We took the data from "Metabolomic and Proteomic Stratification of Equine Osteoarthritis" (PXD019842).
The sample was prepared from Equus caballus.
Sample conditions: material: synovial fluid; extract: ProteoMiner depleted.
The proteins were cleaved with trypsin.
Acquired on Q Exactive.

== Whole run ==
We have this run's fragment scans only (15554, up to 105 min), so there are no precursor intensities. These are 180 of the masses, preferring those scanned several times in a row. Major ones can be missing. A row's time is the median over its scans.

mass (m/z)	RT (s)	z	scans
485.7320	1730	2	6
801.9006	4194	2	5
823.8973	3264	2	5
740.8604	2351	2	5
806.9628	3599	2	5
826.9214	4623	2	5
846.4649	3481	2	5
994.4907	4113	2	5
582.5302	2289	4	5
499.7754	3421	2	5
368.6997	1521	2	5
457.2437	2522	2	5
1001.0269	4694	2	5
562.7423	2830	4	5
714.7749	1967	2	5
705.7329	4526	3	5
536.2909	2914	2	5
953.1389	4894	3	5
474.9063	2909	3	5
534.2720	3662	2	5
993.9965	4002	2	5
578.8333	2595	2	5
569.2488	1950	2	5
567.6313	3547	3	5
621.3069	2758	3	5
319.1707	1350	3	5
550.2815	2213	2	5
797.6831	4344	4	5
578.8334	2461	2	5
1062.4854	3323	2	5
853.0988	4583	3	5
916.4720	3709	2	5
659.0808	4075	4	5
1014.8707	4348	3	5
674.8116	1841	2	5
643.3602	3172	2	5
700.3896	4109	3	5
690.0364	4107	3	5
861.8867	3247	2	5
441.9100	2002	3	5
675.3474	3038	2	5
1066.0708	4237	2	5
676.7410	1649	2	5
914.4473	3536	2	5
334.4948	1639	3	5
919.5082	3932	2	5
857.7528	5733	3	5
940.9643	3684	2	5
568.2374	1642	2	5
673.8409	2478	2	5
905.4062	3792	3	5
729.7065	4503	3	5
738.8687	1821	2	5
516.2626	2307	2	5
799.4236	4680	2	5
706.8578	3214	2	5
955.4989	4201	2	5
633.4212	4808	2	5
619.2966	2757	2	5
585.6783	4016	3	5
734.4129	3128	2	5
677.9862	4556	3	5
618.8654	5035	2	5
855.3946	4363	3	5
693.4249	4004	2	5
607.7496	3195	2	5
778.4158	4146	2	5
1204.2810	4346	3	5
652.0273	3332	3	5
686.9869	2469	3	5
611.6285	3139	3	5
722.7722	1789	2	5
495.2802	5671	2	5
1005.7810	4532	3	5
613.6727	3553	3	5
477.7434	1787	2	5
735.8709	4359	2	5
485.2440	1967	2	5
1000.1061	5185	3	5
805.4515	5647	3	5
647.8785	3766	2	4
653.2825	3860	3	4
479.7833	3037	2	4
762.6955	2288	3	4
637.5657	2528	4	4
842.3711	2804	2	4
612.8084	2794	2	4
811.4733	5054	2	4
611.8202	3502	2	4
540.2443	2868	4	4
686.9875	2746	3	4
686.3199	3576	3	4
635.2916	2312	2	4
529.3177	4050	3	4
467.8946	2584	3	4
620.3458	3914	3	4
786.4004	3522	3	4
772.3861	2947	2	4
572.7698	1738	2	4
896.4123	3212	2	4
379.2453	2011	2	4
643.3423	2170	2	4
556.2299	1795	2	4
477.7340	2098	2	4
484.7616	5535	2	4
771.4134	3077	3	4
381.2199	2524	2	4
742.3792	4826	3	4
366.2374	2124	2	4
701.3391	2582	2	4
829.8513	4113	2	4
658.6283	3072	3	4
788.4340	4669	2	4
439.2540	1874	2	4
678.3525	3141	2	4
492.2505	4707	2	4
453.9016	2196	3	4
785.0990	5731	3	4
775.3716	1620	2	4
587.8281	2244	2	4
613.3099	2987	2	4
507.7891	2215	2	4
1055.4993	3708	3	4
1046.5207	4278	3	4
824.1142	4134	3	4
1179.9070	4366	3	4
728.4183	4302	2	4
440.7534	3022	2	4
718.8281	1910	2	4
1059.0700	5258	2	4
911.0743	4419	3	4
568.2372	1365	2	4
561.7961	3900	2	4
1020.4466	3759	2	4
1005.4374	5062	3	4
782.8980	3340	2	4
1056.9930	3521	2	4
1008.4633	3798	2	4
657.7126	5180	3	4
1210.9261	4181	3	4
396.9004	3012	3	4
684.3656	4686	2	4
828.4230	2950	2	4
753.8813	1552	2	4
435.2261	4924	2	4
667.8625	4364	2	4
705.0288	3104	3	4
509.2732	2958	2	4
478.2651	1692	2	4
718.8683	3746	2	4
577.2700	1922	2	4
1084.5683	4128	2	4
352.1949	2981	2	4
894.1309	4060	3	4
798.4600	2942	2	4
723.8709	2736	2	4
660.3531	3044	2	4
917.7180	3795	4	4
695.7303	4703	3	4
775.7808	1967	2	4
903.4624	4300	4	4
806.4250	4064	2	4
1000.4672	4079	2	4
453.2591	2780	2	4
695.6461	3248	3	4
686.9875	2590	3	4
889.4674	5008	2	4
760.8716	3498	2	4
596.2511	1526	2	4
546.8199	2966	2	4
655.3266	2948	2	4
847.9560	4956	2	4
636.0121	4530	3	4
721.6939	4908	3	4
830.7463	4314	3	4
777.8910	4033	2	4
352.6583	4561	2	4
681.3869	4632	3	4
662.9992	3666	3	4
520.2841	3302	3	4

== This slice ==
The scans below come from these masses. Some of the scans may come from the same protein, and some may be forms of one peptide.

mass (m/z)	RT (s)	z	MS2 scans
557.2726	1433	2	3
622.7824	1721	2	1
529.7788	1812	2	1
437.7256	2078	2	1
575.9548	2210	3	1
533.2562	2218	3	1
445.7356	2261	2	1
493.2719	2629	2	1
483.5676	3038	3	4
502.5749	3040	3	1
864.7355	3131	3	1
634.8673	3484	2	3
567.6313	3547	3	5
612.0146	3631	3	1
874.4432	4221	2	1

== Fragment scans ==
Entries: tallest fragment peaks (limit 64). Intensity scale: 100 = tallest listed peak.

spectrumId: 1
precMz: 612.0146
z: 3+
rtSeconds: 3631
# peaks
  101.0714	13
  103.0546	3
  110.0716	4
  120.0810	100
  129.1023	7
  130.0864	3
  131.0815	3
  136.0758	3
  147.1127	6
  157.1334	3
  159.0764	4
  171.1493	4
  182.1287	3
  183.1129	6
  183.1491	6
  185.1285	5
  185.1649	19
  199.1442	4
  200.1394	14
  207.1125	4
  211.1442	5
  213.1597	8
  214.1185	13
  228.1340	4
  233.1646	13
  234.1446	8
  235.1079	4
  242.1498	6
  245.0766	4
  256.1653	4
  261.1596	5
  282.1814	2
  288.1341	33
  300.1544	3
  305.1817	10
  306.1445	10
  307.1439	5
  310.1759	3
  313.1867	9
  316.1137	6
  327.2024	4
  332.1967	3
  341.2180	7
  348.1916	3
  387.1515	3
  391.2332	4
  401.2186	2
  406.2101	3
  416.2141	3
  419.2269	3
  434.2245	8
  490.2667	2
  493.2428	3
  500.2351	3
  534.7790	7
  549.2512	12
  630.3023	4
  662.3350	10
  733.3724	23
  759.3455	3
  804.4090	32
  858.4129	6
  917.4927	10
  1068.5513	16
Peptide: VLQVVNLPIVEHSVC[Carbamidomethyl]K
Confidence: 0.99
Peak annotations:
y1: 147.1127
y2: 307.1439
y3: 406.2101
y4: 493.2428
y5: 630.3023
y6: 759.3455
y7: 858.4129
y9: 1068.5513
y9(2+): 534.7790
b2: 213.1597
b3: 341.2180
y1-H2O: 129.1023
y1-NH3: 130.0864
a2: 185.1649
immonium Q: 101.0714
immonium H: 110.0716

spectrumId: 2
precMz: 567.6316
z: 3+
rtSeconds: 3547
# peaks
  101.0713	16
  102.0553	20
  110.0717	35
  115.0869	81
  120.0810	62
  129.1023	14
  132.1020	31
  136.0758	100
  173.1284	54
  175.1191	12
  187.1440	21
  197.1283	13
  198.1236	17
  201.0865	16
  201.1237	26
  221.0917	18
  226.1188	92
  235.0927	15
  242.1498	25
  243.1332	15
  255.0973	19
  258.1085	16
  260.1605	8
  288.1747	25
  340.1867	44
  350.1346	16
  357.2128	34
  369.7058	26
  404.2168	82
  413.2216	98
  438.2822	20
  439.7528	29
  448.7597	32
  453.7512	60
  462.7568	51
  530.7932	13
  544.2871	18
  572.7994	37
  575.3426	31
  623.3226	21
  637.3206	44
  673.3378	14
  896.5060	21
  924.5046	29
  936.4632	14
Peptide: RPAIHYSVYGEAPQI
Confidence: 0.99
Peak annotations:
y1: 132.1020
y2: 260.1605
y3: 357.2128
b4: 438.2822
b5: 575.3426
b5(2+): 288.1747
b6(2+): 369.7058
b7(2+): 413.2216
b8: 924.5046
b8(2+): 462.7568
b9(2+): 544.2871
b10(2+): 572.7994
b11(2+): 637.3206
y2-H2O: 242.1498
y2-NH3: 243.1332
y3-NH3: 340.1867
b7-H2O(2+): 404.2168
b8-H2O(2+): 453.7512
a8: 896.5060
internal PQ-CO: 198.1236
internal EA: 201.0865
internal YG: 221.0917
internal PQ: 226.1188
internal GEA: 258.1085
internal YGE: 350.1346
immonium Q: 101.0713
immonium E: 102.0553
immonium H: 110.0717
immonium Y: 136.0758

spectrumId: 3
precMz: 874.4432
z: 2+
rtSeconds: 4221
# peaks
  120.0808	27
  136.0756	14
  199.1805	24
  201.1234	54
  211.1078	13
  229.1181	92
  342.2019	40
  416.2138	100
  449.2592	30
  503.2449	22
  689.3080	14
Peptide: EVLLQTFLDDASPGDK
Confidence: 0.90
Peak annotations:
y4: 416.2138
y5: 503.2449
y7: 689.3080
b2: 229.1181
b3: 342.2019
b2-H2O: 211.1078
a2: 201.1234
immonium F: 120.0808

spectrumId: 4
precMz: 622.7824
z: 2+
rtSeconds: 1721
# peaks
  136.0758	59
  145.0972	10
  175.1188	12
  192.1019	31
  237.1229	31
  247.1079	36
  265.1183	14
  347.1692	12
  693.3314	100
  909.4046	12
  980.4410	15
Peptide: YTATDPSGNYR
Confidence: 0.90
Peak annotations:
y1: 175.1188
y6: 693.3314
y6(2+): 347.1692
y8: 909.4046
y9: 980.4410
b2: 265.1183
b2-H2O: 247.1079
a2: 237.1229
immonium Y: 136.0758

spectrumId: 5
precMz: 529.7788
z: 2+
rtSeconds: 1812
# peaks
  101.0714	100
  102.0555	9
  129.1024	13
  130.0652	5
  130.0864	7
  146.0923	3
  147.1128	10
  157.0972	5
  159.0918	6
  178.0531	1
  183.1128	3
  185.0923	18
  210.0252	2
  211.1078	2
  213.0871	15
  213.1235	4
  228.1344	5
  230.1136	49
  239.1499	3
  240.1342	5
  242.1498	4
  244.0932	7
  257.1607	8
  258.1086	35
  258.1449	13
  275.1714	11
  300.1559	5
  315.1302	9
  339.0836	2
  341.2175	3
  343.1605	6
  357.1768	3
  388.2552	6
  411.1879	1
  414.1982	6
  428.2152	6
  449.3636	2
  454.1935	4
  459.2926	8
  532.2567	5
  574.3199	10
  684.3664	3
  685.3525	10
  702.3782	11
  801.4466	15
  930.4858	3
Peptide: QDIADQLQK
Confidence: 0.99
Peak annotations:
y1: 147.1128
y2: 275.1714
y3: 388.2552
y6: 702.3782
y8: 930.4858
b2: 244.0932
b3: 357.1768
b4: 428.2152
y1-H2O: 129.1024
y1-NH3: 130.0864
y2-H2O: 257.1607
y2-NH3: 258.1449
y6-H2O: 684.3664
y6-NH3: 685.3525
b4-NH3: 411.1879
a1: 101.0714
internal QL: 242.1498
internal DIA: 300.1559
internal ADQ: 315.1302

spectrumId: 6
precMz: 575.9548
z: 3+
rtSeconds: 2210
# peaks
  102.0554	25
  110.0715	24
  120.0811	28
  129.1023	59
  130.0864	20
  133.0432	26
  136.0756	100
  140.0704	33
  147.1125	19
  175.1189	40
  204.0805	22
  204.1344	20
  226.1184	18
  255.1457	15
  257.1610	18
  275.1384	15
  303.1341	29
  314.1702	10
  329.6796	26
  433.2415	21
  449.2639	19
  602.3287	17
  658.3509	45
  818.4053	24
Peptide: KPYNVESYSPQTQGK
Confidence: 0.90
Peak annotations:
y1: 147.1125
y2: 204.1344
y4: 433.2415
y6: 658.3509
y6(2+): 329.6796
b5: 602.3287
b7: 818.4053
y1-H2O: 129.1023
y1-NH3: 130.0864
internal PQ: 226.1184
immonium E: 102.0554
immonium Y: 136.0756

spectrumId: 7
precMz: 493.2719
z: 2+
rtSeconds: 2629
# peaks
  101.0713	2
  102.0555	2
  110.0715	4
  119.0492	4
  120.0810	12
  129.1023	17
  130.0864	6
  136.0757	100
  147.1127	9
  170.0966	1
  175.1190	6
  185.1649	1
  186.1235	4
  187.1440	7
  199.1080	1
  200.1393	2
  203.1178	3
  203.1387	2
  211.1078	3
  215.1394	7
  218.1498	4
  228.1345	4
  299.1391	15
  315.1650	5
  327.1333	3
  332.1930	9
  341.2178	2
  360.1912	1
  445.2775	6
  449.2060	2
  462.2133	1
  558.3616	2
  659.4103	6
Peptide: YYTLINAK
Confidence: 0.99
Peak annotations:
y1: 147.1127
y2: 218.1498
y3: 332.1930
y4: 445.2775
y5: 558.3616
y6: 659.4103
b2: 327.1333
y1-H2O: 129.1023
y1-NH3: 130.0864
y2-H2O: 200.1393
y3-NH3: 315.1650
a2: 299.1391
internal TL-CO: 187.1440
internal TL: 215.1394
internal IN: 228.1345
internal LIN: 341.2178
immonium Y: 136.0757

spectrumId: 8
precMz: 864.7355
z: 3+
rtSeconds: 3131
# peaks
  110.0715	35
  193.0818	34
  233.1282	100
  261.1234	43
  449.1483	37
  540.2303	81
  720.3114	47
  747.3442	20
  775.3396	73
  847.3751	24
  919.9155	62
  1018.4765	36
Peptide: REEC[Carbamidomethyl]SIPVC[Carbamidomethyl]GGHGVTAQLTPYSSS
Confidence: 0.60
Peak annotations:
y2: 193.0818
y5: 540.2303
b6: 775.3396
b13(2+): 720.3114
b17(2+): 919.9155
b16-NH3(2+): 847.3751
b19-NH3(2+): 1018.4765
a6: 747.3442
internal PY-CO: 233.1282
internal PY: 261.1234
immonium H: 110.0715

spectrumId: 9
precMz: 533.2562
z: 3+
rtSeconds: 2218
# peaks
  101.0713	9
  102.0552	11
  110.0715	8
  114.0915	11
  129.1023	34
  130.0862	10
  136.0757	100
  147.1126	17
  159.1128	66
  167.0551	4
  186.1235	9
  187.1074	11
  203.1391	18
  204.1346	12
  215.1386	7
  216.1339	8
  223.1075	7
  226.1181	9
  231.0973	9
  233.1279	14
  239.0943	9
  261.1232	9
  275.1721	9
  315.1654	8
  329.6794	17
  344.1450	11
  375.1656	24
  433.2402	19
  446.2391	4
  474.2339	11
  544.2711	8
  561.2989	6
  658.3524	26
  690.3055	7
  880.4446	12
Relative to scan 6, the neutral mass is about 128.10 Da lighter. Shared peaks include that scan's y1, y2, y4, y6 and y6(2+). Moved by the same mass: scan 6's b5 to 474.2339 (b4 here), b7 to 690.3055 (b6 here).
Peptide: PYNVESYSPQTQGK
Confidence: 0.99
Peak annotations:
y1: 147.1126
y2: 204.1346
y4: 433.2402
y5: 561.2989
y6: 658.3524
y6(2+): 329.6794
b2: 261.1232
b3: 375.1656
b4: 474.2339
b6: 690.3055
y1-H2O: 129.1023
y1-NH3: 130.0862
y2-H2O: 186.1235
y2-NH3: 187.1074
y3-NH3: 315.1654
y5-NH3: 544.2711
a2: 233.1279
a4: 446.2391
internal PQ: 226.1181
immonium Q: 101.0713
immonium E: 102.0552
immonium Y: 136.0757

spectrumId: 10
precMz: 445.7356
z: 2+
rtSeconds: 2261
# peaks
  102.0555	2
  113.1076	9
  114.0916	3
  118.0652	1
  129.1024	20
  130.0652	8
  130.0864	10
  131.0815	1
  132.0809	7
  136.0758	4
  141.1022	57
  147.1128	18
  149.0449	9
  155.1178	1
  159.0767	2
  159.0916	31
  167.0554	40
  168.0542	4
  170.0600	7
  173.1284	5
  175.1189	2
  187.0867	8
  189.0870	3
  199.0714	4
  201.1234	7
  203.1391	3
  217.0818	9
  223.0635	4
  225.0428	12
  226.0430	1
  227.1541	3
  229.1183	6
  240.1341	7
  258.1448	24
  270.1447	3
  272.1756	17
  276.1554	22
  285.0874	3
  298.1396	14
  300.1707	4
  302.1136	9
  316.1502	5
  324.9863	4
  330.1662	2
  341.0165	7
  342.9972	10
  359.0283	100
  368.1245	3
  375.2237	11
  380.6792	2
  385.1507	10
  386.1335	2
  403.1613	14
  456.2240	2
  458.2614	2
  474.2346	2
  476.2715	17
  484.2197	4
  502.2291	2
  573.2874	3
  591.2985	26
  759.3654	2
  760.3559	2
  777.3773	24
Peptide: IWDTVEK
Confidence: 0.99
Peak annotations:
y1: 147.1128
y2: 276.1554
y3: 375.2237
y4: 476.2715
y5: 591.2985
y6: 777.3773
b2: 300.1707
y1-H2O: 129.1024
y1-NH3: 130.0864
y2-H2O: 258.1448
y4-H2O: 458.2614
y5-H2O: 573.2874
y6-H2O: 759.3654
y6-NH3: 760.3559
y6-NH3(2+): 380.6792
a2: 272.1756
internal DTV-H2O: 298.1396
internal DTV: 316.1502
internal TVE: 330.1662
internal WDT-H2O: 385.1507
internal WDT: 403.1613
internal WDTV: 502.2291
immonium E: 102.0555
immonium W: 159.0916

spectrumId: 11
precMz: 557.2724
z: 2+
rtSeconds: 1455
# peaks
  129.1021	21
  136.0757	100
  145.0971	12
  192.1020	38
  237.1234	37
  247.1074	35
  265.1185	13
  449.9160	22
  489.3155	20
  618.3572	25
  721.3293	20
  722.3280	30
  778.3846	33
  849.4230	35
Peptide: YTAC[Carbamidomethyl]ESVRK
Confidence: 0.99
Peak annotations:
y4: 489.3155
y5: 618.3572
y6: 778.3846
y7: 849.4230
b2: 265.1185
y1-H2O: 129.1021
b2-H2O: 247.1074
a2: 237.1234
immonium Y: 136.0757

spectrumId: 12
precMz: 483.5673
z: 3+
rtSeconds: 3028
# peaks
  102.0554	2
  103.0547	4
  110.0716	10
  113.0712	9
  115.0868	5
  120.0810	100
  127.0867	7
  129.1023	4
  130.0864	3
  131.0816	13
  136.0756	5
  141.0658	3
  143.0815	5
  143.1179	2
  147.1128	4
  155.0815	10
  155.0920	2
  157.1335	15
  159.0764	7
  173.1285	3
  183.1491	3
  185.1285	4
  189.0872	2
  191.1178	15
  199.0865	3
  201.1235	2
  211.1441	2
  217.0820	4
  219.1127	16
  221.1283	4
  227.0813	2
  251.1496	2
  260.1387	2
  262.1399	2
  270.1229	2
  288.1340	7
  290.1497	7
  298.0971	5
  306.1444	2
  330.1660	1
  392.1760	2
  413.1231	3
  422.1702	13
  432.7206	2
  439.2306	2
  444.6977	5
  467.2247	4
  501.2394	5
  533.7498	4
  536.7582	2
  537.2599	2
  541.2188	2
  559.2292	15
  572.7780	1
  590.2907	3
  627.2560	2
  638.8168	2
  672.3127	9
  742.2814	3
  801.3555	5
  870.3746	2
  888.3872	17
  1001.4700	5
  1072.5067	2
Peptide: GTFAALSELHC[Carbamidomethyl]DK
Confidence: 0.99
Peak annotations:
y1: 147.1128
y2: 262.1399
y3: 422.1702
y4: 559.2292
y5: 672.3127
y6: 801.3555
y7: 888.3872
y7(2+): 444.6977
y8: 1001.4700
y8(2+): 501.2394
y9: 1072.5067
y9(2+): 536.7582
b2: 159.0764
b3: 306.1444
y1-H2O: 129.1023
y1-NH3: 130.0864
y4-H2O: 541.2188
y6-H2O(2+): 392.1760
y7-H2O: 870.3746
b2-H2O: 141.0658
b3-H2O: 288.1340
a2: 131.0816
internal AA-CO: 115.0868
internal AA: 143.0815
internal AL-CO: 157.1335
internal LS-CO: 173.1285
internal AL: 185.1285
internal SE-CO: 189.0872
internal FA-CO: 191.1178
internal LS: 201.1235
internal SE: 217.0820
internal FA: 219.1127
internal LH: 251.1496
internal FAA: 290.1497
internal HC[Carbamidomethyl]: 298.0971
internal LSE: 330.1660
internal HC[Carbamidomethyl]D: 413.1231
internal SELH: 467.2247
immonium E: 102.0554
immonium H: 110.0716
immonium F: 120.0810
y9(2+)+i: 537.2599

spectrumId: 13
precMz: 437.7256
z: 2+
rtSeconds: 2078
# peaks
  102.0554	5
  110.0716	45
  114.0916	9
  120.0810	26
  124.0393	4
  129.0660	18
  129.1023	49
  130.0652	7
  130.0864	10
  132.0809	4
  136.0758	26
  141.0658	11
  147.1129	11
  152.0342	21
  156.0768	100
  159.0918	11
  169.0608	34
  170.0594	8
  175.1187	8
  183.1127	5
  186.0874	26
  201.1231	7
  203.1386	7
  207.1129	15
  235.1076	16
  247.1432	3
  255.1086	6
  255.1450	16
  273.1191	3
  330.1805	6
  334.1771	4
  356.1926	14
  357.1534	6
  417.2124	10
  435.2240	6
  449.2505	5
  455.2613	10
Peptide: GQSFVTVH
Confidence: 0.99
Peak annotations:
y1: 156.0768
y2: 255.1450
y3: 356.1926
y4: 455.2613
b2: 186.0874
b3: 273.1191
b2-NH3: 169.0608
b3-H2O: 255.1086
internal VT-H2O: 183.1127
internal VT: 201.1231
internal SF-CO: 207.1129
internal SF: 235.1076
internal FV: 247.1432
internal SFV: 334.1771
internal SFVT: 435.2240
immonium H: 110.0716
immonium F: 120.0810

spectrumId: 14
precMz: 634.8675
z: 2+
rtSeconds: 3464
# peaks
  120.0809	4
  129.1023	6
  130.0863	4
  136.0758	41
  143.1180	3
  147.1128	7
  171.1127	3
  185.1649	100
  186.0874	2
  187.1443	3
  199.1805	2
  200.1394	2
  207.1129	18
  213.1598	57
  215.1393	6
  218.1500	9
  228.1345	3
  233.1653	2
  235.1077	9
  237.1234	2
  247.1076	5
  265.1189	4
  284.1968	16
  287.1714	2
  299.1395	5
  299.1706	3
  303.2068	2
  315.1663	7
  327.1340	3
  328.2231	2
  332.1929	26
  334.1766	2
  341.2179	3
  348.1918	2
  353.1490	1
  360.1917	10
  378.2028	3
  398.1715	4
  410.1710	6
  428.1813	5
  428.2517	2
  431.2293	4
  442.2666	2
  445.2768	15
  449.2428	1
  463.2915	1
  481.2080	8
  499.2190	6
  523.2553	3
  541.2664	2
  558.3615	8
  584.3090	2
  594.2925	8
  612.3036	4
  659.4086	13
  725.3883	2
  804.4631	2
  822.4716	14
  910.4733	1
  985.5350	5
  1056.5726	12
Relative to scan 7, the neutral mass is about 283.19 Da heavier. Shared peaks include scan 7's y1, y2, y3, y4, y5 and y6.
Peptide: LVAYYTLINAK
Confidence: 0.99
Peak annotations:
y1: 147.1128
y2: 218.1500
y3: 332.1929
y4: 445.2768
y5: 558.3615
y6: 659.4086
y7: 822.4716
y8: 985.5350
y9: 1056.5726
b2: 213.1598
b3: 284.1968
y1-H2O: 129.1023
y1-NH3: 130.0863
y2-H2O: 200.1394
y3-NH3: 315.1663
y4-NH3: 428.2517
y7-H2O: 804.4631
a2: 185.1649
internal VA-CO: 143.1180
internal VA: 171.1127
internal NA: 186.0874
internal TL-CO: 187.1443
internal AY-CO: 207.1129
internal TL: 215.1393
internal IN: 228.1345
internal AY: 235.1077
internal YT-CO: 237.1234
internal YT-H2O: 247.1076
internal YT: 265.1189
internal YY-CO: 299.1395
internal INA: 299.1706
internal YY: 327.1340
internal TLI: 328.2231
internal VAY: 334.1766
internal LIN: 341.2179
internal YTL-H2O: 360.1917
internal YTL: 378.2028
internal AYY: 398.1715
internal YYT-H2O: 410.1710
internal YYT: 428.1813
internal TLIN: 442.2666
internal AYYT: 499.2190
internal YYTL: 541.2664
immonium Y: 136.0758

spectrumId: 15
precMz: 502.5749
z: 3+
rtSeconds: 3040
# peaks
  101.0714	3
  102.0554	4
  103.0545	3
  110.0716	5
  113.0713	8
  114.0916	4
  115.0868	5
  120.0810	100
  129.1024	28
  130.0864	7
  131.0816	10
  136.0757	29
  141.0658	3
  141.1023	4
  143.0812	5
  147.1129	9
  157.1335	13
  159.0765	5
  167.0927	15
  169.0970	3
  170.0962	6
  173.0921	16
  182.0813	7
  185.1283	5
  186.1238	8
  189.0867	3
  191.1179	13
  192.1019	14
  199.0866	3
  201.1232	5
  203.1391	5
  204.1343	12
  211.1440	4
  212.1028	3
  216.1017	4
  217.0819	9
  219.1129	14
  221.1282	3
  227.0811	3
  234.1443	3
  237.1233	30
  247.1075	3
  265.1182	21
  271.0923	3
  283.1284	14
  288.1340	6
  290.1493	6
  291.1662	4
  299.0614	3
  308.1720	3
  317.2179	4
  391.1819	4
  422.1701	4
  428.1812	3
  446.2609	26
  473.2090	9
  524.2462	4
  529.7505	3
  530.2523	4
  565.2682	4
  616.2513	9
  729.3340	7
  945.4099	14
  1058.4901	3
Compared with scan 12, this peptide measures about 57.02 Da heavier. Recurring here: scan 12's b2, y1 and y3. Moved by the same mass, divided by the ion's charge: scan 12's y4 to 616.2513, y5 to 729.3340, y7 to 945.4099, y7(2+) to 473.2090, y8 to 1058.4901.
Peptide: GTFAALSELH[Carbamidomethyl]C[Carbamidomethyl]DK
Confidence: 0.90
Peak annotations:
y1: 147.1129
y3: 422.1701
y4: 616.2513
y5: 729.3340
y7: 945.4099
y7(2+): 473.2090
y8: 1058.4901
y8(2+): 529.7505
y9(2+): 565.2682
b2: 159.0765
y1-H2O: 129.1024
y1-NH3: 130.0864
b2-H2O: 141.0658
b3-H2O: 288.1340
a2: 131.0816
internal FAA: 290.1493
internal SELH[Carbamidomethyl]: 524.2462
immonium E: 102.0554
immonium H: 110.0716
immonium F: 120.0810
y8(2+)+i: 530.2523

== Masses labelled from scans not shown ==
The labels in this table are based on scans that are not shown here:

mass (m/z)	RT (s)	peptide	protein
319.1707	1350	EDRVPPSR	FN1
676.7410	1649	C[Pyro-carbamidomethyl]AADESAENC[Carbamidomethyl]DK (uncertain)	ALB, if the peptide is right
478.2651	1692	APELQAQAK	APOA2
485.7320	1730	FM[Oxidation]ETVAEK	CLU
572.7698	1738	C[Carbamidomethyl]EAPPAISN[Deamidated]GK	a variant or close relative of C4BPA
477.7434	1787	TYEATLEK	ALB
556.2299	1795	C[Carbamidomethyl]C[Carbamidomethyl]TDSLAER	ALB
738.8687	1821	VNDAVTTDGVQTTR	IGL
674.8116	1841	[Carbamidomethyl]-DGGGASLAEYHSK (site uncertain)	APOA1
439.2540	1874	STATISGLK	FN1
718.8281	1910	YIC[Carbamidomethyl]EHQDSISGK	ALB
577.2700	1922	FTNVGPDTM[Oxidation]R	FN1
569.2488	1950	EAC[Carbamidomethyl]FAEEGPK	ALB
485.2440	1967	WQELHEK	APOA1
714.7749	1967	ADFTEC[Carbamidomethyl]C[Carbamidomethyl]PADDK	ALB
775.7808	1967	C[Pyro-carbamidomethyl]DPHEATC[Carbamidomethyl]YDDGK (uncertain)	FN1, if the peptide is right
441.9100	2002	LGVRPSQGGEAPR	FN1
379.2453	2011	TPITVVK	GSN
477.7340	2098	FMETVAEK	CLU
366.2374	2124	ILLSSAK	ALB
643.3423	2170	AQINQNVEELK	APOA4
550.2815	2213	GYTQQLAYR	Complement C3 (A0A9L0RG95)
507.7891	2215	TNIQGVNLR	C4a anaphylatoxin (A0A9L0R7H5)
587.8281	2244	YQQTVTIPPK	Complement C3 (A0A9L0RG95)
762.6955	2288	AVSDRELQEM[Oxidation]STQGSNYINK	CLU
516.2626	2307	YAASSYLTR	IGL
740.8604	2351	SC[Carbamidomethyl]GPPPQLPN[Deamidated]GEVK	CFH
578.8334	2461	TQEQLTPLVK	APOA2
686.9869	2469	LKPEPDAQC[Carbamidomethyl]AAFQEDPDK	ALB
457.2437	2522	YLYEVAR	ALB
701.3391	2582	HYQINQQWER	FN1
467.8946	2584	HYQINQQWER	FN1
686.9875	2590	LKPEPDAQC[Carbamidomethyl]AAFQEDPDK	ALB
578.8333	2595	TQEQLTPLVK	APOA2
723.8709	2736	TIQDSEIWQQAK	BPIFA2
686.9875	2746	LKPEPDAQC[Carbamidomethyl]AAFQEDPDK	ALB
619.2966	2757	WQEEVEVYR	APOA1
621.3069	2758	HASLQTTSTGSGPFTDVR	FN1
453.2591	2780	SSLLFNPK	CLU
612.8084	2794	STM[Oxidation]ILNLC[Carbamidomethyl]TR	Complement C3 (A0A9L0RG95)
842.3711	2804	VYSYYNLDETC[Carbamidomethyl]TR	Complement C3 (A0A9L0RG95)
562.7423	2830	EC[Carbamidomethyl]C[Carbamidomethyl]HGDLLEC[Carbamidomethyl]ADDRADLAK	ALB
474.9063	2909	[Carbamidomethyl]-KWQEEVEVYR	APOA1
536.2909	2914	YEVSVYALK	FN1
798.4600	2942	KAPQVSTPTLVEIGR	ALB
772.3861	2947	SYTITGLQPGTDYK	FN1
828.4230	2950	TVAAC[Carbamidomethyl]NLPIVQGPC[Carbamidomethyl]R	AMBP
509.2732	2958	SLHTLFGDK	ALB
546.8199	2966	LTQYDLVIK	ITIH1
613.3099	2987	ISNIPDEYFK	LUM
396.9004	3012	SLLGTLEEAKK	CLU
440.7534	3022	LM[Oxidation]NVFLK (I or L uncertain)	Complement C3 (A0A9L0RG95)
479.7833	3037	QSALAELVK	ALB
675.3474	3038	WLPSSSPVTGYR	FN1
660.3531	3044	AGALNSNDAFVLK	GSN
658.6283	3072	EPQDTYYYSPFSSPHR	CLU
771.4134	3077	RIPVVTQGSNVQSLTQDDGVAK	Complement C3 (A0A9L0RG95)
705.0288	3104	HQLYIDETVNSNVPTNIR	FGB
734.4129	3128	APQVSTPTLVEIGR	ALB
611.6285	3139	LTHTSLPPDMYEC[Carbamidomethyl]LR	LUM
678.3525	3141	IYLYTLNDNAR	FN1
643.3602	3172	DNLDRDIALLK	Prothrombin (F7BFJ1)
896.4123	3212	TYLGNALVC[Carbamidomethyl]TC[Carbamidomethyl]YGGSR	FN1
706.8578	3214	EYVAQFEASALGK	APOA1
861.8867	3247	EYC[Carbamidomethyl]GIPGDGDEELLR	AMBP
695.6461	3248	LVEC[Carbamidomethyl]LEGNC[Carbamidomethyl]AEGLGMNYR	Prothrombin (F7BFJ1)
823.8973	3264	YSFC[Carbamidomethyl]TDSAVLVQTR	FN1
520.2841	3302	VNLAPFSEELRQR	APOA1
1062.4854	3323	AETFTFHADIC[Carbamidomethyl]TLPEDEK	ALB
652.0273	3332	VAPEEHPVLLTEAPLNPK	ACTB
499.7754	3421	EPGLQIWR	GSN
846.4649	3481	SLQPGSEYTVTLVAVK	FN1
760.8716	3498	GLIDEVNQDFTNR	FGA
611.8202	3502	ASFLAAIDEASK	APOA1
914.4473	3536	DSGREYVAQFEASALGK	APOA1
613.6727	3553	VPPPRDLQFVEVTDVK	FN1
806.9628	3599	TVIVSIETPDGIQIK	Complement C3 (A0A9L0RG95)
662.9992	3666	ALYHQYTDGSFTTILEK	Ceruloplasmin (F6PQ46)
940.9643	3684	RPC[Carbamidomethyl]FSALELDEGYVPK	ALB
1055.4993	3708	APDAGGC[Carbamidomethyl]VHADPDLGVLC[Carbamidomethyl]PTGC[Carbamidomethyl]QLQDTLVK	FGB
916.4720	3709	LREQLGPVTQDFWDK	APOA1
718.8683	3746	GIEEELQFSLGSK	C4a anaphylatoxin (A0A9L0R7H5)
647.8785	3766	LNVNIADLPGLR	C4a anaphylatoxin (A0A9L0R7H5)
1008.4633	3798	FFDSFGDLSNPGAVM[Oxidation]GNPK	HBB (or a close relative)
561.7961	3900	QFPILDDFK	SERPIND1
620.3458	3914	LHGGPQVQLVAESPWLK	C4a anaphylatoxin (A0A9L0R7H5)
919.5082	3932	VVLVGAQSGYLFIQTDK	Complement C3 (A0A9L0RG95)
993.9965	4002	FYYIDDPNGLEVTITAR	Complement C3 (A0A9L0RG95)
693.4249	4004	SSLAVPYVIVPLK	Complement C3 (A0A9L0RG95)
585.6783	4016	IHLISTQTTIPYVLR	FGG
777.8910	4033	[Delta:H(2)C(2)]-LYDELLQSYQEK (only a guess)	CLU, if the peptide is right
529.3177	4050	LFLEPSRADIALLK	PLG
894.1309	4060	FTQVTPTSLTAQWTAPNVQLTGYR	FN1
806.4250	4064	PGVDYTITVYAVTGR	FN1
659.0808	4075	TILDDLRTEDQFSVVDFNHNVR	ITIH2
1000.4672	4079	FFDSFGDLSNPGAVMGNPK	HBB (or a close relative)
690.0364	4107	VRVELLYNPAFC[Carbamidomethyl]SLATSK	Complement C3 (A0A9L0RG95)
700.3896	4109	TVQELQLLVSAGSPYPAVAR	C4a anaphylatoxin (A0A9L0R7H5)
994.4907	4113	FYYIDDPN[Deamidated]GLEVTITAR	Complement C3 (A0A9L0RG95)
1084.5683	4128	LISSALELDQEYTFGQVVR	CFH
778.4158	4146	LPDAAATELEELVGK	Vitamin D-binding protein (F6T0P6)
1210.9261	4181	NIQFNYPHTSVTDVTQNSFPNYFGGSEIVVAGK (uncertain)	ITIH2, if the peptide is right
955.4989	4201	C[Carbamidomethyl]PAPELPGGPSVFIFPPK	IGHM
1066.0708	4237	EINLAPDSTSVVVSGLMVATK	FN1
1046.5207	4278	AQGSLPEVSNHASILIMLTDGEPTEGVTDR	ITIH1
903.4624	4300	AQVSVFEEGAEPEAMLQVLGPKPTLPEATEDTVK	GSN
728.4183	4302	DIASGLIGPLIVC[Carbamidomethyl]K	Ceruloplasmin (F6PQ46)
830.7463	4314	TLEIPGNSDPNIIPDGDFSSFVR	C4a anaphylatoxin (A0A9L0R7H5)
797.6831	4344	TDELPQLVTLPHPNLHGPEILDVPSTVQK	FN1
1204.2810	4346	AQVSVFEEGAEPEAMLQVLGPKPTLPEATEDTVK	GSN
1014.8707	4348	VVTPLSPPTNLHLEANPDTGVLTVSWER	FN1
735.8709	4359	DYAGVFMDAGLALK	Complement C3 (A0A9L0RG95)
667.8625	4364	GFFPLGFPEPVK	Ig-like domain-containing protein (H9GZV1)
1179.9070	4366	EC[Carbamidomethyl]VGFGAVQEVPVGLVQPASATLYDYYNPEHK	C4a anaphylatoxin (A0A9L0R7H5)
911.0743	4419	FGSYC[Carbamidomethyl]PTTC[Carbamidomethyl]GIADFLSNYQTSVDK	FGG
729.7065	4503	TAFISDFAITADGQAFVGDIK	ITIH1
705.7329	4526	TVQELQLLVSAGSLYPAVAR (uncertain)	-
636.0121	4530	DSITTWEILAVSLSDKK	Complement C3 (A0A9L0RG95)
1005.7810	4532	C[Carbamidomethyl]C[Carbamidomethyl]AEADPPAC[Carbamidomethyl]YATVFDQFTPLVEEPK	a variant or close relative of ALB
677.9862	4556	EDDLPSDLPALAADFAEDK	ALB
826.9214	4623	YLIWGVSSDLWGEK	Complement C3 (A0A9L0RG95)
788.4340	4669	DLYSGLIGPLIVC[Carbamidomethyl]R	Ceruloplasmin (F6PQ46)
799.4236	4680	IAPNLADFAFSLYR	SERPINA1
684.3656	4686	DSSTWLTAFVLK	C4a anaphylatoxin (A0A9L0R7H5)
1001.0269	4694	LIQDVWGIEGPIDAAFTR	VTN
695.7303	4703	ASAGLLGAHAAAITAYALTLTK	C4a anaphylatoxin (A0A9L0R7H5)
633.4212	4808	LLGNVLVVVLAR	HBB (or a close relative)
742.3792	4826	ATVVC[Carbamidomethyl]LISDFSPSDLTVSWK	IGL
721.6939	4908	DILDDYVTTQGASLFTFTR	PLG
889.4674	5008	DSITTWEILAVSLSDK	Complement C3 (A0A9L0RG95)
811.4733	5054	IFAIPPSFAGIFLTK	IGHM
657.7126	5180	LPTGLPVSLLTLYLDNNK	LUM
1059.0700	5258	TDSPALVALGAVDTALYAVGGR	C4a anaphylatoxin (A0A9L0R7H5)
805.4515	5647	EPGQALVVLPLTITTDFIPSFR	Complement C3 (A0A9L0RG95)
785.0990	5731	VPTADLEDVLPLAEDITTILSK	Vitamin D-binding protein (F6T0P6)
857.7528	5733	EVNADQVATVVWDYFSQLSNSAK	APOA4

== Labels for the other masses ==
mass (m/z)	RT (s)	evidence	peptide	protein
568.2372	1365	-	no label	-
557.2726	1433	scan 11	YTAC[Carbamidomethyl]ESVRK	Prothrombin (F7BFJ1)
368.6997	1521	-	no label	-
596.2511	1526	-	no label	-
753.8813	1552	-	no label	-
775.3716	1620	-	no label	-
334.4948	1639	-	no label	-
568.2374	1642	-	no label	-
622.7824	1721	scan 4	YTATDPSGNYR	SVEP1
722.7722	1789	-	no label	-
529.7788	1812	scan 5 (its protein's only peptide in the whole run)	QDIADQLQK	SYNE2 (rests on one peptide)
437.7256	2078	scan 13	GQSFVTVH	Complement C3 (A0A9L0RG95)
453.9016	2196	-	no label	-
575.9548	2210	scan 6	KPYNVESYSPQTQGK	C8B
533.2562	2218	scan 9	PYNVESYSPQTQGK	C8B
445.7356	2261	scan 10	IWDTVEK	Complement C3 (A0A9L0RG95)
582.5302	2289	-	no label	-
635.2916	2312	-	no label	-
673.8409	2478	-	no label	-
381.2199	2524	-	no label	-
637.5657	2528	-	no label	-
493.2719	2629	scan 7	YYTLINAK	Complement C3 (A0A9L0RG95)
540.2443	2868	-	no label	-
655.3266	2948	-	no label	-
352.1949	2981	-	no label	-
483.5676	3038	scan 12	GTFAALSELHC[Carbamidomethyl]DK	HBB (or a close relative)
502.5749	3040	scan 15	GTFAALSELH[Carbamidomethyl]C[Carbamidomethyl]DK	HBB (or a close relative)
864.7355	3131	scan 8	REEC[Carbamidomethyl]SIPVC[Carbamidomethyl]GGHGVTAQLTPYSSS (uncertain)	Prothrombin (F7BFJ1), if the peptide is right
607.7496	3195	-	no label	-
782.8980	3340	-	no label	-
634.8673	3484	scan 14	LVAYYTLINAK	Complement C3 (A0A9L0RG95)
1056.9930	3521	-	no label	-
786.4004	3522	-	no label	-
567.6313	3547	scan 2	RPAIHYSVYGEAPQI	SMB domain-containing protein (F6VTD3)
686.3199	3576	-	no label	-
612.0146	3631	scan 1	VLQVVNLPIVEHSVC[Carbamidomethyl]K	Prothrombin (F7BFJ1)
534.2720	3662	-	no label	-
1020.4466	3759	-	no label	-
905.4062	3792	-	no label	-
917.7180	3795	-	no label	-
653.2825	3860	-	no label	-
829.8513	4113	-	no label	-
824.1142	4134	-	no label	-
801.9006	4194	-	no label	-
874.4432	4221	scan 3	EVLLQTFLDDASPGDK	APOB
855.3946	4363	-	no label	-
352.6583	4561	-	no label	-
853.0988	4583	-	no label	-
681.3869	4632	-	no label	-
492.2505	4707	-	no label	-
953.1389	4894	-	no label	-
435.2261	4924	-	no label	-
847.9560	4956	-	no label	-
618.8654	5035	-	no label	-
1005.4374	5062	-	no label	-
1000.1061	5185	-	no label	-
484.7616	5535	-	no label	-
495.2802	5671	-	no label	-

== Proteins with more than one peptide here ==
- Scans 1 and 11: 2 peptides of Prothrombin (F2, F7BFJ1). These scans cover residues 88-96 and 522-537 of its 622 residues. Scan 8 may belong here too.
- Scans 6 and 9: 2 peptides of Complement component C8 beta chain (C8B, A0A3Q2LBD1). These scans cover residues 212-226 of its 590 residues.
- Scans 7, 10, 13 and 14: 4 peptides of Complement C3 (C3, A0A9L0RG95). These scans cover residues 175-182, 603-613 and 688-694 of its 1736 residues.